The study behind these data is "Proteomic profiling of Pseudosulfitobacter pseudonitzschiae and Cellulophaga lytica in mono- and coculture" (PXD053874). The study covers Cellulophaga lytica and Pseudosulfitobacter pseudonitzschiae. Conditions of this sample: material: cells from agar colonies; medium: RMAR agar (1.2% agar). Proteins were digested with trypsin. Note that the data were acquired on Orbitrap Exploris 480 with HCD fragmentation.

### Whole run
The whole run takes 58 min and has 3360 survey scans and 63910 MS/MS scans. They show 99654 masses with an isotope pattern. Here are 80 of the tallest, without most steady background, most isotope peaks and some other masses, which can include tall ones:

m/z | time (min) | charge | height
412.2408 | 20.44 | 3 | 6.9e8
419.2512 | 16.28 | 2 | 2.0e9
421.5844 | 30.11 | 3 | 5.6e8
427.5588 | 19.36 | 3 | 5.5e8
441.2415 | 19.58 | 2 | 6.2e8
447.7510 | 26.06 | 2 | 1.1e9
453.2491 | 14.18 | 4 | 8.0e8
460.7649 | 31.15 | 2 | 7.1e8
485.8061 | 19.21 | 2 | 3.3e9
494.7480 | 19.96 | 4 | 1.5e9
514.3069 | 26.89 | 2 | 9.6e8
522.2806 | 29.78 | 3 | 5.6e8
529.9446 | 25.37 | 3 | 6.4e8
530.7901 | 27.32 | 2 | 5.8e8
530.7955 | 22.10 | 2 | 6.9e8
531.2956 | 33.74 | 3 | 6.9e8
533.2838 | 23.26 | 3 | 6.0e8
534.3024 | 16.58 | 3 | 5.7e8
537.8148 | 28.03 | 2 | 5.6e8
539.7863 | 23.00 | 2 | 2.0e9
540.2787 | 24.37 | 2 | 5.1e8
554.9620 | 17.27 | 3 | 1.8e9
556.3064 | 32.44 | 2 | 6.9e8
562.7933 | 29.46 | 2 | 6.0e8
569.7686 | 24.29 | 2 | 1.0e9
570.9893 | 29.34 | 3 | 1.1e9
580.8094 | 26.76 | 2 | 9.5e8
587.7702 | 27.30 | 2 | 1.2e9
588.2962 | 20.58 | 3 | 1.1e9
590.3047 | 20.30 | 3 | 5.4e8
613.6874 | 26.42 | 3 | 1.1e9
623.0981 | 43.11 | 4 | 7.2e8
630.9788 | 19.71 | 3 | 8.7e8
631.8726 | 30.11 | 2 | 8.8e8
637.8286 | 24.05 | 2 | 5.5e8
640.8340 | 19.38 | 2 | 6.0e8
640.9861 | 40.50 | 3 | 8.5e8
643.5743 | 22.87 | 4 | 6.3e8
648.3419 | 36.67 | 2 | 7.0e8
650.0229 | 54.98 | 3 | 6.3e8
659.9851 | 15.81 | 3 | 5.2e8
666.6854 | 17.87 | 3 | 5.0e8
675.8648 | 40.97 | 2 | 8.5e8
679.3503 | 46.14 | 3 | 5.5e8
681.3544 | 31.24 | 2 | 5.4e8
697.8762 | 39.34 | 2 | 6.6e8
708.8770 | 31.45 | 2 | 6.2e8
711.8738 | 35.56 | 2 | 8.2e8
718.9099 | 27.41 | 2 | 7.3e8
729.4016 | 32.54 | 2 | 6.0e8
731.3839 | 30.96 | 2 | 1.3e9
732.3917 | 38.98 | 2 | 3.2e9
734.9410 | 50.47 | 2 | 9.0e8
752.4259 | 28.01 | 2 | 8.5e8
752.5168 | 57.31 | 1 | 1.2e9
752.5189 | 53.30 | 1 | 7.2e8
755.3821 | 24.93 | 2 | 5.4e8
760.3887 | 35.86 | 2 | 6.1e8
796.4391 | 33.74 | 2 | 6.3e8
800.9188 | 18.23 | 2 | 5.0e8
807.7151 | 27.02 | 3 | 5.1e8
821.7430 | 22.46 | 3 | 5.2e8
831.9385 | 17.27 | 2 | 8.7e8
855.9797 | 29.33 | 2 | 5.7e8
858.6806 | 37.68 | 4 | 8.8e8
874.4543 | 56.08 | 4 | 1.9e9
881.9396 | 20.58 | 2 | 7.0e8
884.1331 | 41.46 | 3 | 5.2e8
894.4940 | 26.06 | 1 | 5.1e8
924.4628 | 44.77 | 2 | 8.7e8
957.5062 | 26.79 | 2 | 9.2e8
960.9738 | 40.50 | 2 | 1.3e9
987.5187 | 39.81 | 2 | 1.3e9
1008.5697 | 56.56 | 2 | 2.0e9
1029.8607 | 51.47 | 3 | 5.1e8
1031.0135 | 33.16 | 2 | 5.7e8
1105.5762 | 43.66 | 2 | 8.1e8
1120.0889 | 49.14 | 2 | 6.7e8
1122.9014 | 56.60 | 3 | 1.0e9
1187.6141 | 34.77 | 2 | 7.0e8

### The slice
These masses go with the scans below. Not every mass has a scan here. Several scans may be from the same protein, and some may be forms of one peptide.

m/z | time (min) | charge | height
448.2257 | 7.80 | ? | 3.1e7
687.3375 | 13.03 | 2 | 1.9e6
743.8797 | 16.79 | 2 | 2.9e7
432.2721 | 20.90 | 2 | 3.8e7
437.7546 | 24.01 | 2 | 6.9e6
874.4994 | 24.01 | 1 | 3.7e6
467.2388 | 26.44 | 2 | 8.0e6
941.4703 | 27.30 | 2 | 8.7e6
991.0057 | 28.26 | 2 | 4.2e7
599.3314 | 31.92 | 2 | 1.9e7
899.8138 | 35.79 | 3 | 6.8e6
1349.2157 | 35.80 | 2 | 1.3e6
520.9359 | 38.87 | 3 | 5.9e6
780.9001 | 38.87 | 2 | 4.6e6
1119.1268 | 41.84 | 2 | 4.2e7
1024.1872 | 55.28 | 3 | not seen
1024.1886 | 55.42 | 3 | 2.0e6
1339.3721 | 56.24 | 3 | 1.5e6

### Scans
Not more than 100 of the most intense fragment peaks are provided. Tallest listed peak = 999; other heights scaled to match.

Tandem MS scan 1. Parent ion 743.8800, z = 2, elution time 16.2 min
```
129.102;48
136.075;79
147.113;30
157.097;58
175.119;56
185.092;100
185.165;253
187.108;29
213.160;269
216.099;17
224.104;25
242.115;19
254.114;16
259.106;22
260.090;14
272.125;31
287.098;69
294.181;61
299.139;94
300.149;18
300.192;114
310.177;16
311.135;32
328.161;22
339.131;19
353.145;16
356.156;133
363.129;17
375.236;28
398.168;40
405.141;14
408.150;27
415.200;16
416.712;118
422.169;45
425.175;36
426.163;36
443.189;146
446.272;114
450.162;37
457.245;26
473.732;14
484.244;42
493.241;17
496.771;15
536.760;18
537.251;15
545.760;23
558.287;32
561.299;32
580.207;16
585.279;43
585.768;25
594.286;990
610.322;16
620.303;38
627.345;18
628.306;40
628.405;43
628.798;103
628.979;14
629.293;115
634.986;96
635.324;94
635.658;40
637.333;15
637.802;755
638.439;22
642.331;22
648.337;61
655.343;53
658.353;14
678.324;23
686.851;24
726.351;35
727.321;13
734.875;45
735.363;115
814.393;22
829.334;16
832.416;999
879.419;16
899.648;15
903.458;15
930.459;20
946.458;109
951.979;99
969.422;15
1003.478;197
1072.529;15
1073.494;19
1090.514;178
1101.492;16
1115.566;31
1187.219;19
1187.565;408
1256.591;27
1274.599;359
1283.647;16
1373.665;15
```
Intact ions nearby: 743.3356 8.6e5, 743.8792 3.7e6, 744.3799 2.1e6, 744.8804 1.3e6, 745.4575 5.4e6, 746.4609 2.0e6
Suggested sequence: IVSPSGNPSSDASIR
Chance of being right: 99%
Alternatives: n/a
Identified fragments:
832.416 y8
594.286 y12++
637.802 y13++
1187.565 y12
1274.599 y13
213.160 b2
185.165 a2
1003.478 y10
1090.514 y11
356.156 int PSGN
416.712 y8++
735.363 y7
629.293 y13-NH3++
300.192 b3
446.272 y4
946.458 y9
628.798 y13-H2O++
185.092 int SP
648.337 y6
157.097 int SP-CO
175.119 y1
655.343 b7
734.875 precursor-H2O++
585.279 y12-H2O++
561.299 y5
272.125 int SPS
187.108 int VS
375.236 y3
1256.591 y13-H2O
224.104 int PSG-H2O
585.768 y12-NH3++
545.760 y11++
242.115 int PSG
1073.494 y11-NH3
627.345 a7
536.760 y11-H2O++
493.241 y10-H2O++
254.114 int SPS-H2O
1373.665 y14
537.251 y11-NH3++
637.333 b7-H2O
473.732 y9++

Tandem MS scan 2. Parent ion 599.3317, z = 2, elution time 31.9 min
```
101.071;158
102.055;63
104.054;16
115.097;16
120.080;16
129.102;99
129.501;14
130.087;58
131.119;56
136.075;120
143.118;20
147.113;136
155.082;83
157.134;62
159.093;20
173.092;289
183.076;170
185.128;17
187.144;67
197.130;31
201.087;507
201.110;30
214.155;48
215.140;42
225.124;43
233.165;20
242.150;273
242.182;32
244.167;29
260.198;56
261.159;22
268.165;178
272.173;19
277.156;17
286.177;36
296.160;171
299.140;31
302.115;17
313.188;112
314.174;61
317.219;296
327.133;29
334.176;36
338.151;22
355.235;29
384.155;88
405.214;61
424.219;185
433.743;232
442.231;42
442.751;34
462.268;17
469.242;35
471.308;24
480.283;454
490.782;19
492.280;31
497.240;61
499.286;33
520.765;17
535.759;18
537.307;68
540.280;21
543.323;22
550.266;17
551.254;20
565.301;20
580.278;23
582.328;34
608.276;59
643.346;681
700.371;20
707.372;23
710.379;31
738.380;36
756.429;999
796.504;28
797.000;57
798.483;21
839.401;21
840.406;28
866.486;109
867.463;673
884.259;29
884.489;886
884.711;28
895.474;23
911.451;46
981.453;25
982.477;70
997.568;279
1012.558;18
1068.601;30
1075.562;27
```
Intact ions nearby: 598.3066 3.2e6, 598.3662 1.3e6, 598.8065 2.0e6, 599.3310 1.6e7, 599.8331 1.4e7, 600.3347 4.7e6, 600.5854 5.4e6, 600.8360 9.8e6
Suggested sequence: EAIQLYYGLK
Chance of being right: 99%
Alternatives: n/a
Identified fragments:
756.429 y6
884.489 y7
643.346 y5
867.463 y7-NH3
201.087 b2
480.283 y4
317.219 y3
173.092 a2
997.568 y8
242.150 int IQ
424.219 b4-H2O
296.160 b3-H2O
183.076 b2-H2O
101.071 imm. Q
147.113 y1
136.075 imm. Y
313.188 int AIQ
129.102 y1-H2O
384.155 int YYG
537.307 b5-H2O
102.055 a1
157.134 int AI-CO
497.240 int LYYG
314.174 b3
405.214 int QLY
130.087 y1-NH3
260.198 y2
214.155 int IQ-CO
442.231 b4
286.177 a3
334.176 int YGL
442.751 y7++
499.286 y8++
299.140 int YY-CO
1068.601 y9
327.133 int YY
355.235 int IQL
700.371 b6-H2O
490.782 y8-NH3++
185.128 int AI
277.156 int LY

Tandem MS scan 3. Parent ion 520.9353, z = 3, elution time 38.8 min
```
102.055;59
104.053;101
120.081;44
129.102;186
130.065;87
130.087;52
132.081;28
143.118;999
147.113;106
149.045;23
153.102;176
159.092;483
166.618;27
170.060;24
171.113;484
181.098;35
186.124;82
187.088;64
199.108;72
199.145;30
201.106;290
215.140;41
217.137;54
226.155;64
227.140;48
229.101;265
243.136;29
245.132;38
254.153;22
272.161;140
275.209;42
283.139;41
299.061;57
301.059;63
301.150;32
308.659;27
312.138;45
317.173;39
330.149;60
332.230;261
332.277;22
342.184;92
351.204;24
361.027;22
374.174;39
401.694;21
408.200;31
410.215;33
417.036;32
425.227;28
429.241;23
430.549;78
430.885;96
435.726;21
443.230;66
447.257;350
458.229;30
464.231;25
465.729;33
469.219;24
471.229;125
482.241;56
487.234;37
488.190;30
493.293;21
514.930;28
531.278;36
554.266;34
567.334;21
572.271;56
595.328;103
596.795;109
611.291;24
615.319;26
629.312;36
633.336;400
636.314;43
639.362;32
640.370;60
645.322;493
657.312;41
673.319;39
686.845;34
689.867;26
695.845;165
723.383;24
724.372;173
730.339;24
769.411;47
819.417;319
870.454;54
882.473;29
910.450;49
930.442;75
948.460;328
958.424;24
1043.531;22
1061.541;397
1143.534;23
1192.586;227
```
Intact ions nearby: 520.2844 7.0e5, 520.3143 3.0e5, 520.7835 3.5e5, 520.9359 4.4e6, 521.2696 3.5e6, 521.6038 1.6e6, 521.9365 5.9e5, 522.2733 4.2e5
Suggested sequence: GLTPMLEWWDGKK
Chance of being right: 99%
Alternatives: n/a
Identified fragments:
143.118 a2
645.322 y10++
171.113 b2
159.092 imm. W
633.336 y5
1061.541 y8
447.257 y4
948.460 y7
819.417 y6
201.106 int PM-CO
229.101 int PM
332.230 y3
1192.586 y9
129.102 y1-H2O
153.102 b2-H2O
724.372 b7-H2O
695.845 y11++
272.161 b3
471.229 int PMLE
596.795 y9++
147.113 y1
595.328 b6-H2O
104.053 imm. M
430.885 y10+++ isotope
342.184 int PML
186.124 int GK
430.549 y10+++
930.442 y7-H2O
199.108 int TP
443.230 int LTPM
330.149 int TPM
102.055 imm. E
482.241 b5-H2O
217.137 int ML-CO
130.087 y1-NH3
910.450 b8-H2O
312.138 int TPM-H2O
636.314 y10-H2O++
275.209 y2
215.140 int LT
657.312 int PMLEW
317.173 y5++
374.174 int MLE
245.132 int ML
487.234 int WDGK
531.278 y8++
181.098 int TP-H2O
686.845 y11-H2O++
465.729 y7-H2O++
410.215 y6++
301.150 int DGK
488.190 int WWD
243.136 int LE
514.930 precursor-H2O+++
308.659 y5-NH3++
166.618 y3++
464.231 y11+++
351.204 b4-H2O
1043.531 y8-H2O
254.153 b3-H2O
401.694 y6-NH3++

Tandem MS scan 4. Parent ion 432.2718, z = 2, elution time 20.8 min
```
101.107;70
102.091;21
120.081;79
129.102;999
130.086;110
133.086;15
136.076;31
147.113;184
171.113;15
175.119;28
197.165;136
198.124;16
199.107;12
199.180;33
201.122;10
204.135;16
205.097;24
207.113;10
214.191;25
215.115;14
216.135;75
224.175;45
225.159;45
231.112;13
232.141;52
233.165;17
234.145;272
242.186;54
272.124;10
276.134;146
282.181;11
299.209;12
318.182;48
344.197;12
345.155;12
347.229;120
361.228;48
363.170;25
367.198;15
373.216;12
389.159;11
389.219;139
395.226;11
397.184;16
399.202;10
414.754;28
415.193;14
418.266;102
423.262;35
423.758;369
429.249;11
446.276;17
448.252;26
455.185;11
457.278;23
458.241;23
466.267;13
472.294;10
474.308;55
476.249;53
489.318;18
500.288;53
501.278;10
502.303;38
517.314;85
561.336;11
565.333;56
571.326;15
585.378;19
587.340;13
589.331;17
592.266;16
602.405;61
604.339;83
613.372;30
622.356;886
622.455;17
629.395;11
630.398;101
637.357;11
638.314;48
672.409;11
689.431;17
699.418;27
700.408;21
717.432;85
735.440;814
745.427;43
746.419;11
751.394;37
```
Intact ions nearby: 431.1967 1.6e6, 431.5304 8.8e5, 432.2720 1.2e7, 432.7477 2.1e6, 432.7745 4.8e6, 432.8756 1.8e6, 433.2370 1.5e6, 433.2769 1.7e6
Suggested sequence: KLGFALSK
Chance of being right: 99%
Alternatives: n/a
Identified fragments:
129.102 y1-H2O
622.356 y6
735.440 y7
423.758 precursor-NH3++
234.145 y2
147.113 y1
276.134 int GFA
389.219 int LGFA
347.229 y3
130.086 y1-NH3
418.266 y4
630.398 b6
717.432 b7
517.314 b5
120.081 imm. F
216.135 y2-H2O
101.107 a1
602.405 a6
565.333 y5
242.186 b2
500.288 b5-NH3
318.182 int LGF
225.159 b2-NH3
224.175 b2-H2O
423.262 precursor-H2O++
613.372 b6-NH3
699.418 b7-H2O
214.191 a2
205.097 int GF
700.408 b7-NH3
489.318 a5
689.431 a7
446.276 b4
171.113 int LG
299.209 b3
282.181 b3-NH3
429.249 b4-NH3
201.122 y4-NH3++

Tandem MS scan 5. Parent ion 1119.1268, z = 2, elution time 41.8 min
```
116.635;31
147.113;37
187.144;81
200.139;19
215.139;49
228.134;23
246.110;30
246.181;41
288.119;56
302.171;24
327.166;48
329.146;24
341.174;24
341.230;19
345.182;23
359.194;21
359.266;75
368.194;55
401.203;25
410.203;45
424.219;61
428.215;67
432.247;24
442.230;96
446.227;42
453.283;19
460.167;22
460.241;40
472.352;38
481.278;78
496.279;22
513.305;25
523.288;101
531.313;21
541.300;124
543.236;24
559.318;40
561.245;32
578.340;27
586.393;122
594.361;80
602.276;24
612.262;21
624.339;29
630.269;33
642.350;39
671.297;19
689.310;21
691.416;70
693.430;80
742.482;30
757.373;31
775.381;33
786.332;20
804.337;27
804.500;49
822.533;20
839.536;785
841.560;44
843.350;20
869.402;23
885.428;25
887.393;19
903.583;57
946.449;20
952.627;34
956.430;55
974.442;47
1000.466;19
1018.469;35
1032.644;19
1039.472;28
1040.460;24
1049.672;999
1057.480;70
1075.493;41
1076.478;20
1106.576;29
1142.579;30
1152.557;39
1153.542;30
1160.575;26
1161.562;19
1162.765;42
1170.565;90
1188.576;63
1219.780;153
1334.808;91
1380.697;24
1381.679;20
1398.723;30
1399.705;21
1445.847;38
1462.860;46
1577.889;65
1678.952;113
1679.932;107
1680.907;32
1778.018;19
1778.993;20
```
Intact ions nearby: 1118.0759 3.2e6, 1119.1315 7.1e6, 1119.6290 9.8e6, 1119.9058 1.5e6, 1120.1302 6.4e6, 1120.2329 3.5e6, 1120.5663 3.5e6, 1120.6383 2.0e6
Suggested sequence: TISGTVTDQDGLPLPGVNILVK
Chance of being right: 95%
Alternatives: TISGTVTDQDGIPLPGVNILVK (5%)
The sequence fits with Ile and with Leu.
Identified fragments (top candidate):
1049.672 y10
839.536 y8
1219.780 y12
541.300 b6-H2O
586.393 y5
1678.952 y16
442.230 b5-H2O
1334.808 y13
1170.565 b12-H2O
187.144 a2
594.361 int PGVNIL
481.278 int PGVNI
359.266 y3
1057.480 b11-H2O
1577.889 y15
1188.576 b12
368.194 int PGVN
215.139 b2
1462.860 y14
1162.765 y11
246.181 y2
1075.493 b11
559.318 b6
460.241 b5
642.350 b7-H2O
472.352 y4
1445.847 y14-NH3
147.113 y1
1018.469 b10
952.627 y9
775.381 b8
757.373 b8-H2O
742.482 y7
1398.723 b14
246.110 int SGT
1160.575 a12
885.428 b9-H2O
432.247 a5
1380.697 b14-H2O
302.171 b3
228.134 int NI
460.167 int TDQD
531.313 a6
359.194 b4
1381.679 b14-NH3
1000.466 b10-H2O
1778.018 y17
1032.644 y10-NH3
200.139 int NI-CO

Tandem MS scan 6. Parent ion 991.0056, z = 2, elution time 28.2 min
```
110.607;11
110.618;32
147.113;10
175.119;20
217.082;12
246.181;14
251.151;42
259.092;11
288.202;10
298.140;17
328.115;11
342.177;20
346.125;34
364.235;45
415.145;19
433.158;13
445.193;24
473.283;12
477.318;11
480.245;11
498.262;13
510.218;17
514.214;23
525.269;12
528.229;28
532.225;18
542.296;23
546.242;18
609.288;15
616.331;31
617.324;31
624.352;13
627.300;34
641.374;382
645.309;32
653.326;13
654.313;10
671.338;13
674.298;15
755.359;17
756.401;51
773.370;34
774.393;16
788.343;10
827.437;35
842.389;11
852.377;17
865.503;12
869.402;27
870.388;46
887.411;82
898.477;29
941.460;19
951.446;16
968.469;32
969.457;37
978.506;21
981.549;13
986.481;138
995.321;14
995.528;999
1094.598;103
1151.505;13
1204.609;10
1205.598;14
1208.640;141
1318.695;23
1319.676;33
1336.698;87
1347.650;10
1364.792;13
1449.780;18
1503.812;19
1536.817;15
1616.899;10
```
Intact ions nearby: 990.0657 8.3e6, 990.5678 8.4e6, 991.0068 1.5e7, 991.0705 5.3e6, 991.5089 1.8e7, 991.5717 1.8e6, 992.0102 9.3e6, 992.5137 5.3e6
Suggested sequence: VSEESLQNVPAADPANALR
Chance of being right: 99%
Alternatives: n/a
Identified fragments:
995.528 y10
641.374 y6
1208.640 y12
986.481 b9
1094.598 y11
1336.698 y13
887.411 b8
756.401 y7
870.388 b8-NH3
969.457 b9-NH3
827.437 y8
627.300 b6-H2O
346.125 int SEE
773.370 b7
1319.676 y13-NH3
645.309 b6
968.469 b9-H2O
898.477 y9
869.402 b8-H2O
445.193 b4
514.214 b5-H2O
1318.695 y13-H2O
978.506 y10-NH3
175.119 y1
342.177 int QNV
1449.780 y14
532.225 b5
298.140 b3-H2O
755.359 b7-H2O
1536.817 y15
433.158 int SEES
624.352 y6-NH3
498.262 y10++
473.283 y4
217.082 int SE
328.115 int SEE-H2O
259.092 int EE
288.202 y2
Likely interfering peptide: LHILGKLTDTISAPASDVK, 2+, precursor 990.07. Ions: y1 147.113, y2 246.181, b2 251.151, b3 364.235, b4 477.318, y6 616.331, y12 1204.609

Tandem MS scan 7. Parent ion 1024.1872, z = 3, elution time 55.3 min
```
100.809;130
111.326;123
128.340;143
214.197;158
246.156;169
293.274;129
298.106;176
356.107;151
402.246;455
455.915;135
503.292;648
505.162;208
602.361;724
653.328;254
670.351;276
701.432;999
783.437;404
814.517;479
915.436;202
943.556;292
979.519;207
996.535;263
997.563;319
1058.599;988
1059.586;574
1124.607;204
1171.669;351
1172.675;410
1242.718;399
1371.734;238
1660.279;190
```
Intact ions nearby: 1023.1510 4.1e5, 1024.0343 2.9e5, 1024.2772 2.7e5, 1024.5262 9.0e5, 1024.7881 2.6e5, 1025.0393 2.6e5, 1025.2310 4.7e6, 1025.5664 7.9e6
Suggested sequence: AIGTNNVINVQMEEDAEALDEIVVTGVAR
Chance of being right: 99%
Alternatives: n/a
Identified fragments:
701.432 y7
602.361 y6
503.292 y5
814.517 y8
402.246 y4
1172.675 y11 isotope
783.437 b8
1242.718 y12
1171.669 y11
943.556 y9
670.351 b7
653.328 b7-NH3
1371.734 y13
505.162 int MEED
979.519 b10-NH3
1124.607 b11
246.156 y2

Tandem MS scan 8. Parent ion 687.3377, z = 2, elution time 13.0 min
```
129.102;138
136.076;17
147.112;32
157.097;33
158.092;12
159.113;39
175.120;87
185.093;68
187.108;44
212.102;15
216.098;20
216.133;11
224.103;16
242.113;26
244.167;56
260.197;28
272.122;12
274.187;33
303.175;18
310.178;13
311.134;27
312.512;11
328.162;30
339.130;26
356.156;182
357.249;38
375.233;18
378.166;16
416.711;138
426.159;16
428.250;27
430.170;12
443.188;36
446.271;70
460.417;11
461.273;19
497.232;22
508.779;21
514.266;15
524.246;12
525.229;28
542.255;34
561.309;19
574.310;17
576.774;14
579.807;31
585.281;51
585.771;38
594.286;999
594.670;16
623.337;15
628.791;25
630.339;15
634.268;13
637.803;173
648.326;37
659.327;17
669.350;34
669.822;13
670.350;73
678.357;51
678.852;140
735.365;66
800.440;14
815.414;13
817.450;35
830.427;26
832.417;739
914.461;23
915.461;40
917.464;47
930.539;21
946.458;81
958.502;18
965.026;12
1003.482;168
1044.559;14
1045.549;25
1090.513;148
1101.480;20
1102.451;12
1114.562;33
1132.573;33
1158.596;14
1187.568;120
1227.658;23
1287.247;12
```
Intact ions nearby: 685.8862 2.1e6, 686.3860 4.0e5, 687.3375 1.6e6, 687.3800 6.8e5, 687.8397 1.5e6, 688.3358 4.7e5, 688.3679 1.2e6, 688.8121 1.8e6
Compared with scan 1, this peptide measures about 113.08 Da lighter. Recurring here: that scan's y8, y8++, y9, y10, y11, y12, y12++ and y13++. Moved by the same mass: scan 1's b3 to 187.108 (b2 here), b7 to 542.255 (b6 here).
Suggested sequence: VSPSGNPSSDASIR
Chance of being right: 99%
Alternatives: n/a
Identified fragments:
594.286 y12++
832.417 y8
356.156 int PSGN
637.803 y13++
1003.482 y10
1090.513 y11
416.711 y8++
1187.568 y12
175.120 y1
946.458 y9
446.271 y4
185.093 int SP
735.365 y7
585.281 y12-H2O++
187.108 b2
159.113 a2
585.771 y12-NH3++
648.326 y6
542.255 b6
157.097 int SP-CO
525.229 b6-NH3
242.113 int PSG
628.791 y13-H2O++
375.233 y3
224.103 int PSG-H2O
514.266 a6
212.102 int NP
158.092 y1-NH3
272.122 int SPS
524.246 b6-H2O

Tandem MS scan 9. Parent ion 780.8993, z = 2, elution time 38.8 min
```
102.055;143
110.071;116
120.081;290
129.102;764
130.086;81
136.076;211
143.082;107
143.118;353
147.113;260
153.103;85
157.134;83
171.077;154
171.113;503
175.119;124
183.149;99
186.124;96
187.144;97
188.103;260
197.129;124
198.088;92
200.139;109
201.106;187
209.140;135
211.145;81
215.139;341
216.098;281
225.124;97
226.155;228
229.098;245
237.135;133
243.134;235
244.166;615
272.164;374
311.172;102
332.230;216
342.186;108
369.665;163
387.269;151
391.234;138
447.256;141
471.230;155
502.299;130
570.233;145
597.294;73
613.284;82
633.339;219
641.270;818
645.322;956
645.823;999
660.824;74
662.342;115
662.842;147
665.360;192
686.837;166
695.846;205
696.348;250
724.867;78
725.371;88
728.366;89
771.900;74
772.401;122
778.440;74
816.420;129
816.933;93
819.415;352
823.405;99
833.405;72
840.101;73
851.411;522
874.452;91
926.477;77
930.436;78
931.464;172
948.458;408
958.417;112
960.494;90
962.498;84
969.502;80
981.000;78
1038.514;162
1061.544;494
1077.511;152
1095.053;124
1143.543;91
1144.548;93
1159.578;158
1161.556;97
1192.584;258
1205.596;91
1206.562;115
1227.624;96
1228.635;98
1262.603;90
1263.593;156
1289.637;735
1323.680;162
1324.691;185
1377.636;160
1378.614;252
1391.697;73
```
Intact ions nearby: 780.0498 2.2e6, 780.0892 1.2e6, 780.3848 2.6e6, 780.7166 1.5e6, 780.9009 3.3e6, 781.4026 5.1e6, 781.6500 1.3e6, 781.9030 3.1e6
Same neutral mass as scan 3, in a different charge state and at about the same time. Shared peaks include that scan's y4, y5, y6, y7, y8, y9, y10++ and y11++.
Suggested sequence: GLTPMLEWWDGKK
Chance of being right: 99%
Alternatives: n/a
Identified fragments:
645.823 y10++ isotope
645.322 y10++
129.102 y1-H2O
1289.637 y10
244.166 a3
171.113 b2
1061.544 y8
948.458 y7
272.164 b3
143.118 a2
819.415 y6
147.113 y1
1192.584 y9
696.348 y11++ isotope
633.339 y5
332.230 y3
695.846 y11++
686.837 y11-H2O++
471.230 int PMLE
102.055 imm. E
447.256 y4
772.401 precursor-H2O++ isotope
342.186 int PML
153.103 b2-H2O
130.086 y1-NH3
771.900 precursor-H2O++

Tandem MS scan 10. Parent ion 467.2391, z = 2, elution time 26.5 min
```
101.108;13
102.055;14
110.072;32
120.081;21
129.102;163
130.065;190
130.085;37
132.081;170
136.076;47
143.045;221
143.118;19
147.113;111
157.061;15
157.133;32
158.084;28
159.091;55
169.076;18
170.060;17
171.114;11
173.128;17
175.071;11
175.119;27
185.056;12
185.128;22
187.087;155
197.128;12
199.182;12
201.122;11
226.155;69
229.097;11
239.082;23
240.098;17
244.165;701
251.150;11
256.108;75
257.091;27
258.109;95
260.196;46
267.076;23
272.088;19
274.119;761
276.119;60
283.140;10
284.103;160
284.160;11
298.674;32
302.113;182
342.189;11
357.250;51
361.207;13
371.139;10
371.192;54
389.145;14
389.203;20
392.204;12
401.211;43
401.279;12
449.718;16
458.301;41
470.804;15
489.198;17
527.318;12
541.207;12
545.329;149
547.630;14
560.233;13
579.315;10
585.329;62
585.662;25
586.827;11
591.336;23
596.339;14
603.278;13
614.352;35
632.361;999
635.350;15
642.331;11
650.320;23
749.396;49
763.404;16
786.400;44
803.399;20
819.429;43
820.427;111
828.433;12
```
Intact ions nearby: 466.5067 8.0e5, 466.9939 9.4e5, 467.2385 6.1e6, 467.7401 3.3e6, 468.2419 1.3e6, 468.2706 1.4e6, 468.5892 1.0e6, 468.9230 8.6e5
Suggested sequence: no reliable match

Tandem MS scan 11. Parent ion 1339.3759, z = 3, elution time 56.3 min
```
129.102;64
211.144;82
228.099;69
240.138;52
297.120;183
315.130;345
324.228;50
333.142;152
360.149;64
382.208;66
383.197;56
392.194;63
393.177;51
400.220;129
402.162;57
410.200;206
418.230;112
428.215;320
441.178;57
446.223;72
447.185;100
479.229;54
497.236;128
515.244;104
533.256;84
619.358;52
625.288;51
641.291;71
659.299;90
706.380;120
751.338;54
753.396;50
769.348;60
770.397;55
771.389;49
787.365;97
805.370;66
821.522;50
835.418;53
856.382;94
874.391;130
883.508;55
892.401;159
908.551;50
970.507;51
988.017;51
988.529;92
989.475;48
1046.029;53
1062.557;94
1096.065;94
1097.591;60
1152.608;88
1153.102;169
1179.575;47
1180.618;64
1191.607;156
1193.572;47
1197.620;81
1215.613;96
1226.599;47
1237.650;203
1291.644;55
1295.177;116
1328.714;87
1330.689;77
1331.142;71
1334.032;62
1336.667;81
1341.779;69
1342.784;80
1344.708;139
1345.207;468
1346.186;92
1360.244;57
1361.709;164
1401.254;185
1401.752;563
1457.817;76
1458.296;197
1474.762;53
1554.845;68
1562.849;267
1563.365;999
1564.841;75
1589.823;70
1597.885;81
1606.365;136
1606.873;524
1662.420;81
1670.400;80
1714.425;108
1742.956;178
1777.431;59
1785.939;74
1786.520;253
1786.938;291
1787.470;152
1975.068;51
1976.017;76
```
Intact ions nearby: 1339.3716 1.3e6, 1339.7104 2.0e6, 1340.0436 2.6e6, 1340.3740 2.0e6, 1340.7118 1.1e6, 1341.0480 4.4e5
Suggested sequence: GSTSISGSQSPLIIVDGIITDGSLKDIAVENIESMEVIK
Chance of being right: 99%
Alternatives: n/a
Identified fragments:
1401.752 y26++ isotope
315.130 b4-H2O
428.215 b5-H2O
1562.849 y29++
1237.650 y23++
1401.254 y26++
1153.102 y21++ isotope
1361.709 y12
892.401 b10
1191.607 y10
333.142 b4
1344.708 y25++
1606.365 y30++
874.391 b10-H2O
706.380 y6
1295.177 y24++
418.230 a5
515.244 b6-H2O
787.365 b9-H2O
1215.613 b13
1062.557 y9
1096.065 y20++
659.299 b8-H2O
1152.608 y21++
1328.714 b14
533.256 b6
1197.620 b13-H2O
1597.885 y30-NH3++
1670.400 y31++
1457.817 y27++
1785.939 y34++
446.223 b5
1589.823 y14
228.099 b3-H2O
805.370 b9
129.102 y1-H2O
1777.431 y34-NH3++
1474.762 y13
835.418 y7
619.358 y5
988.017 y18++
1975.068 y18
324.228 int PLI

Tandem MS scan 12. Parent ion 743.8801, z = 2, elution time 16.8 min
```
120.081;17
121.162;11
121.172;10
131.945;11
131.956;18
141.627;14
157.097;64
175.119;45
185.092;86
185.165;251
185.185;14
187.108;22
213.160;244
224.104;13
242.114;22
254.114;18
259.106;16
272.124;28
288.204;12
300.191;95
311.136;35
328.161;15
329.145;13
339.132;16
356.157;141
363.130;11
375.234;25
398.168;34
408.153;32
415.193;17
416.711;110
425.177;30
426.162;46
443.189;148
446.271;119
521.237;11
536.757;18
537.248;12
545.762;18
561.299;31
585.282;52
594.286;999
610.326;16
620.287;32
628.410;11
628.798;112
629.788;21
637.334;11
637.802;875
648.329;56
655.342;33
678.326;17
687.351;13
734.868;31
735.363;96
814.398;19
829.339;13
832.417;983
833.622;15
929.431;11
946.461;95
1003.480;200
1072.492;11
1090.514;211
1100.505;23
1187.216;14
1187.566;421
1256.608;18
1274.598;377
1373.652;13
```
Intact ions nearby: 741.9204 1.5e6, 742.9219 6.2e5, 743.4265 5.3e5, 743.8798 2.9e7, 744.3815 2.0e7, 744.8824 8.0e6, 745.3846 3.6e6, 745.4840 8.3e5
The same precursor as scan 1. Recurring here: scan 1's y9, y10, y11, y11++, y12, y12++, y13 and y13++.
Suggested sequence: IVSPSGNPSSDASIR
Chance of being right: 99%
Alternatives: n/a
Identified fragments:
594.286 y12++
832.417 y8
637.802 y13++
1187.566 y12
1274.598 y13
185.165 a2
213.160 b2
1090.514 y11
1003.480 y10
356.157 int PSGN
446.271 y4
628.798 y13-H2O++
416.711 y8++
735.363 y7
300.191 b3
946.461 y9
185.092 int SP
157.097 int SP-CO
648.329 y6
585.282 y12-H2O++
175.119 y1
655.342 b7
561.299 y5
734.868 precursor-H2O++
272.124 int SPS
375.234 y3
187.108 int VS
242.114 int PSG
814.398 y8-H2O
536.757 y11-H2O++
254.114 int SPS-H2O
545.762 y11++
678.326 y14-H2O++
259.106 int SGN
329.145 int SPSG
224.104 int PSG-H2O
288.204 y2
537.248 y11-NH3++
929.431 y9-NH3
1072.492 y11-H2O
637.334 b7-H2O

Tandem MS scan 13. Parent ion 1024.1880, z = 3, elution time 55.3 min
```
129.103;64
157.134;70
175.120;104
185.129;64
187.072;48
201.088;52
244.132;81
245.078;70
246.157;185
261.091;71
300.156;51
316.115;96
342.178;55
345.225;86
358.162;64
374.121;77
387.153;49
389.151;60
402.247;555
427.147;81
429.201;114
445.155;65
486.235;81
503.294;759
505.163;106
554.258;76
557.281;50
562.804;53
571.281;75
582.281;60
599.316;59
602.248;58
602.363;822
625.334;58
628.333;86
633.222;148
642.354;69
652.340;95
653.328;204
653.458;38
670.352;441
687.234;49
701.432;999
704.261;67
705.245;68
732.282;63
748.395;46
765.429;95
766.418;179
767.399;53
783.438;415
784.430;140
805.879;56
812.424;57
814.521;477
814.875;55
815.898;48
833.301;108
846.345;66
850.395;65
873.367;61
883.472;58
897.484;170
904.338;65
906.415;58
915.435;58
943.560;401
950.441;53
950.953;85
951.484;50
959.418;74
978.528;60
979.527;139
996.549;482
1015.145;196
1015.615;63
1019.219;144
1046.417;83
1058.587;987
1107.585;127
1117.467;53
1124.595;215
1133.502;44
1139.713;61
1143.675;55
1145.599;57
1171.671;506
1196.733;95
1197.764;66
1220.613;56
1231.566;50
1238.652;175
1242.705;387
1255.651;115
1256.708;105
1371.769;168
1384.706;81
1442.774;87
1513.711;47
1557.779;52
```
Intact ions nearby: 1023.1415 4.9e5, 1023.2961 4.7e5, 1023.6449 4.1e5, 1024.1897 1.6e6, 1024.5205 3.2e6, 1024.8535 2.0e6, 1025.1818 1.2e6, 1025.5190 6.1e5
Same precursor as scan 7 and at about the same time. Shared peaks include scan 7's y4, y5, y6, y7, y8, y9, y11 and y12.
Suggested sequence: AIGTNNVINVQMEEDAEALDEIVVTGVAR
Chance of being right: 99%
Alternatives: n/a
Identified fragments:
701.432 y7
1058.587 y10
602.363 y6
503.294 y5
402.247 y4
1171.671 y11
996.549 b10
814.521 y8
670.352 b7
783.438 b8
943.560 y9
1242.705 y12
653.328 b7-NH3
246.157 y2
766.418 b8-NH3
897.484 b9
979.527 b10-NH3
1107.585 b11-NH3
1255.651 b12
429.201 int EALD
505.163 int MEED
175.120 y1
316.115 int EDA
765.429 b8-H2O
652.340 b7-H2O
1442.774 y14
345.225 y3
1384.706 b13
374.121 int EED
554.258 b6-NH3
571.281 b6
261.091 int ME
245.078 int ED
157.134 a2
642.354 a7
445.155 int EEDA
358.162 int LDE
185.129 b2
978.528 b10-H2O
389.151 int QME
342.178 int NVQ
201.088 int AE
300.156 int ALD
387.153 int DAEA
187.072 int DA

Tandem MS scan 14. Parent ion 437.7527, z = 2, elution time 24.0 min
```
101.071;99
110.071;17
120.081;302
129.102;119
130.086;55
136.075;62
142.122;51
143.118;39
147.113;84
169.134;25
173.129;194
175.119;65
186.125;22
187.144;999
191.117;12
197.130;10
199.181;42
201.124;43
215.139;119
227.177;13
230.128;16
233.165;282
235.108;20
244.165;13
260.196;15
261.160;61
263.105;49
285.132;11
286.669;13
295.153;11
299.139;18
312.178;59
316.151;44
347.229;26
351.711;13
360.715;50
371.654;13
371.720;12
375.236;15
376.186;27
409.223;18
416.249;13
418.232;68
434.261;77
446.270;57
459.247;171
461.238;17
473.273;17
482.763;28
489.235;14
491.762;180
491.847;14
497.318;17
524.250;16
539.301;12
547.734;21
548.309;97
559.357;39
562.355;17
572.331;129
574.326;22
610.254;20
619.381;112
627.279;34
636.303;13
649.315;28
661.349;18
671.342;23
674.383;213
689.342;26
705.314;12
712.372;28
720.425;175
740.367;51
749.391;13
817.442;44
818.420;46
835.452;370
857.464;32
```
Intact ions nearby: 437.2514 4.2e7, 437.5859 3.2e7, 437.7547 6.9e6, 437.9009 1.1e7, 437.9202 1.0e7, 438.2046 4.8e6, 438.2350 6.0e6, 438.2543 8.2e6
Suggested sequence: SIDIAISR
Chance of being right: 90%
Alternatives: n/a
Identified fragments:
674.383 y6
173.129 a2
175.119 y1
446.270 y4
316.151 b3
201.124 b2
559.357 y5
375.236 y3
Likely interfering peptide: TILFDTGKSSIK, 3+, precursor 437.25. Ions: y1 147.113, b2 215.139, y2 260.196, y3 347.229, y4 434.261, y5 562.355, y6 619.381, y7 720.425, y8 835.452

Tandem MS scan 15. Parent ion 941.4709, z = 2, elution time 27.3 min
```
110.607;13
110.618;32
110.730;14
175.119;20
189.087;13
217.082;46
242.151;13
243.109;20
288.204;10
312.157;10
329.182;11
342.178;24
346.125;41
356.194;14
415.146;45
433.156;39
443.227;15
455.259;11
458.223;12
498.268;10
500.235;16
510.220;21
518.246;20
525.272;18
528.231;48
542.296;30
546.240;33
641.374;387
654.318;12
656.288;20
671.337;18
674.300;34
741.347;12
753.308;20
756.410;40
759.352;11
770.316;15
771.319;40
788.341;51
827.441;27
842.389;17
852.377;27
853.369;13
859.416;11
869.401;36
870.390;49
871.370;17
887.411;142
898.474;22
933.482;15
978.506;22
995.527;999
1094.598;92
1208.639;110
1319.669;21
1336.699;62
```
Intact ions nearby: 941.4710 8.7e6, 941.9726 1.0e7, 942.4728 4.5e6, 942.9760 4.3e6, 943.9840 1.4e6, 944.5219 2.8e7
Against scan 6, this peptide measures about 99.07 Da lighter. The peaks in common include scan 6's y6, y8, y9, y10, y10++, y11, y12 and y13. Moved by the same mass: that scan's b4 to 346.125 (b3 here), b5 to 433.156 (b4 here), b6 to 546.240 (b5 here), b7 to 674.300 (b6 here), b8 to 788.341 (b7 here).
Suggested sequence: SEESLQNVPAADPANALR
Chance of being right: 99%
Alternatives: n/a
Identified fragments:
995.527 y10
641.374 y6
887.411 b8
1208.639 y12
1094.598 y11
1336.699 y13
788.341 b7
870.390 b8-NH3
528.231 b5-H2O
217.082 b2
415.146 b4-H2O
346.125 b3
771.319 b7-NH3
433.156 b4
869.401 b8-H2O
674.300 b6
546.240 b5
827.441 y8
342.178 int QNV
898.474 y9
978.506 y10-NH3
1319.669 y13-NH3
518.246 a5
656.288 b6-H2O
243.109 int QN
175.119 y1
443.227 int SLQN
356.194 int LQN
242.151 int LQ
189.087 a2
458.223 int ESLQ
859.416 a8
329.182 int SLQ
455.259 int LQNV
288.204 y2
498.268 y10++

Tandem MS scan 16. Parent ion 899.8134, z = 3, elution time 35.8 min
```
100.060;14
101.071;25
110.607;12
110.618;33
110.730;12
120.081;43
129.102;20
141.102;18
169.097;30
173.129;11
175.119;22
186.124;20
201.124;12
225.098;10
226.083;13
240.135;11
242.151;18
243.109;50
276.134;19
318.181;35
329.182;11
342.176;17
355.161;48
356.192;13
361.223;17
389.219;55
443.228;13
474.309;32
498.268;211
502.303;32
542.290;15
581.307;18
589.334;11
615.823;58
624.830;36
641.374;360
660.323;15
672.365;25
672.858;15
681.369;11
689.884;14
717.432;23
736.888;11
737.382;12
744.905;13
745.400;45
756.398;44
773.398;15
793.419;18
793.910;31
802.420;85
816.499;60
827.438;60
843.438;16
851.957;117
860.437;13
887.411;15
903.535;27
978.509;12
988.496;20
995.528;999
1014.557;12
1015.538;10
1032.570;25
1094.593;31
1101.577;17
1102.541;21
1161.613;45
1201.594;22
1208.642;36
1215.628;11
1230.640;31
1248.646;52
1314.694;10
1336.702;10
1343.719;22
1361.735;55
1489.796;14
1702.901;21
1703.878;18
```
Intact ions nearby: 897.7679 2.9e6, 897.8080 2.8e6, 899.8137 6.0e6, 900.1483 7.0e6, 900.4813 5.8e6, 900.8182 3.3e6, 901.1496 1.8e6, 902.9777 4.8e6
Against scan 6, this peptide measures about 716.42 Da heavier. The peaks in common include scan 6's y6, y7, y8, y10, y10++, y11, y12 and y13. Moved by the same mass: scan 6's b4 to 1161.613 (b11 here), b5 to 1248.646 (b12 here), b6 to 1361.735 (b13 here), b7 to 1489.796 (b14 here), b9 to 1702.901 (b16 here).
Suggested sequence: LGFALSKVSEESLQNVPAADPANALR
Chance of being right: 99%
Alternatives: n/a
Identified fragments:
995.528 y10
641.374 y6
498.268 y10++
851.957 b16++
802.420 b15++
827.438 y8
816.499 b8
615.823 b12-H2O++
389.219 b4
1361.735 b13
1248.646 b12
243.109 int QN
355.161 int PAAD
1161.613 b11
745.400 b14++
756.398 y7
120.081 imm. F
624.830 b12++
1208.642 y12
318.181 b3
502.303 b5
474.309 a5
793.910 b15-NH3++
1230.640 b12-H2O
1094.593 y11
169.097 int PA
903.535 b9
672.365 b13-H2O++
101.071 imm. Q
1032.570 b10
717.432 b7
175.119 y1
1343.719 b13-H2O
1702.901 b16
276.134 int GFA
242.151 int LQ
141.102 int PA-CO
793.419 b15-H2O++
581.307 b11++
361.223 a4
342.176 int QNV
843.438 b16-NH3++
672.858 b13-NH3++
1489.796 b14
443.228 int SLQN
356.192 int LQN
978.509 y10-NH3
201.124 int LS
1014.557 b10-H2O
681.369 b13++
240.135 int PAA
173.129 int LS-CO
589.334 b6
736.888 b14-NH3++
329.182 int SLQ
1336.702 y13
1015.538 b10-NH3

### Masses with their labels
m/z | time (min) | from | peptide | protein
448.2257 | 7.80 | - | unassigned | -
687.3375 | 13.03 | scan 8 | VSPSGNPSSDASIR | TonB-dependent receptor plug (F0REY7)
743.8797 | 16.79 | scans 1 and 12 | IVSPSGNPSSDASIR | TonB-dependent receptor plug (F0REY7)
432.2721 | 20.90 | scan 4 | KLGFALSK | TonB-dependent receptor plug (F0REY7)
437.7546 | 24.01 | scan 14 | SIDIAISR | DUF559 domain-containing protein (F0RAY5)
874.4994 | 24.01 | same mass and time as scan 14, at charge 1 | SIDIAISR | DUF559 domain-containing protein (F0RAY5)
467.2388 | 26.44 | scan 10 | unassigned | -
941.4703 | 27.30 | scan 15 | SEESLQNVPAADPANALR | TonB-dependent receptor plug (F0REY7)
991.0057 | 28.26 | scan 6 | VSEESLQNVPAADPANALR | TonB-dependent receptor plug (F0REY7)
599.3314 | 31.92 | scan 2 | EAIQLYYGLK | DUF559 domain-containing protein (F0RAY5)
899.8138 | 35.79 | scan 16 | LGFALSKVSEESLQNVPAADPANALR | TonB-dependent receptor plug (F0REY7)
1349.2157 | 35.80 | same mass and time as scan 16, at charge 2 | LGFALSKVSEESLQNVPAADPANALR | TonB-dependent receptor plug (F0REY7)
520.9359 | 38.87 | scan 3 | GLTPMLEWWDGKK | DUF559 domain-containing protein (F0RAY5)
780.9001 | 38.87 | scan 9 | GLTPMLEWWDGKK | DUF559 domain-containing protein (F0RAY5)
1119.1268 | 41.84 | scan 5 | TISGTVTDQDGLPLPGVNILVK | TonB-dependent receptor plug (F0REY7)
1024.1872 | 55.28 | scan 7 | AIGTNNVINVQMEEDAEALDEIVVTGVAR | TonB-dependent receptor plug (F0REY7)
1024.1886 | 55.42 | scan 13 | AIGTNNVINVQMEEDAEALDEIVVTGVAR | TonB-dependent receptor plug (F0REY7)
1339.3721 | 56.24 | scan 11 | GSTSISGSQSPLIIVDGIITDGSLKDIAVENIESMEVIK | TonB-dependent receptor plug (F0REY7)

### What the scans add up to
- Scans 1, 4, 5, 6, 7, 8, 11, 12, 13, 15 and 16: 9 peptides of TonB-dependent receptor plug (Celly_2141, F0REY7). These scans cover residues 26-47, 84-112, 118-144, 152-166 and 169-207 of its 1033 residues.
- Scans 2, 3, 9 and 14: 3 peptides of DUF559 domain-containing protein (Celly_2745, F0RAY5). These scans cover residues 46-55 and 58-78 of its 147 residues.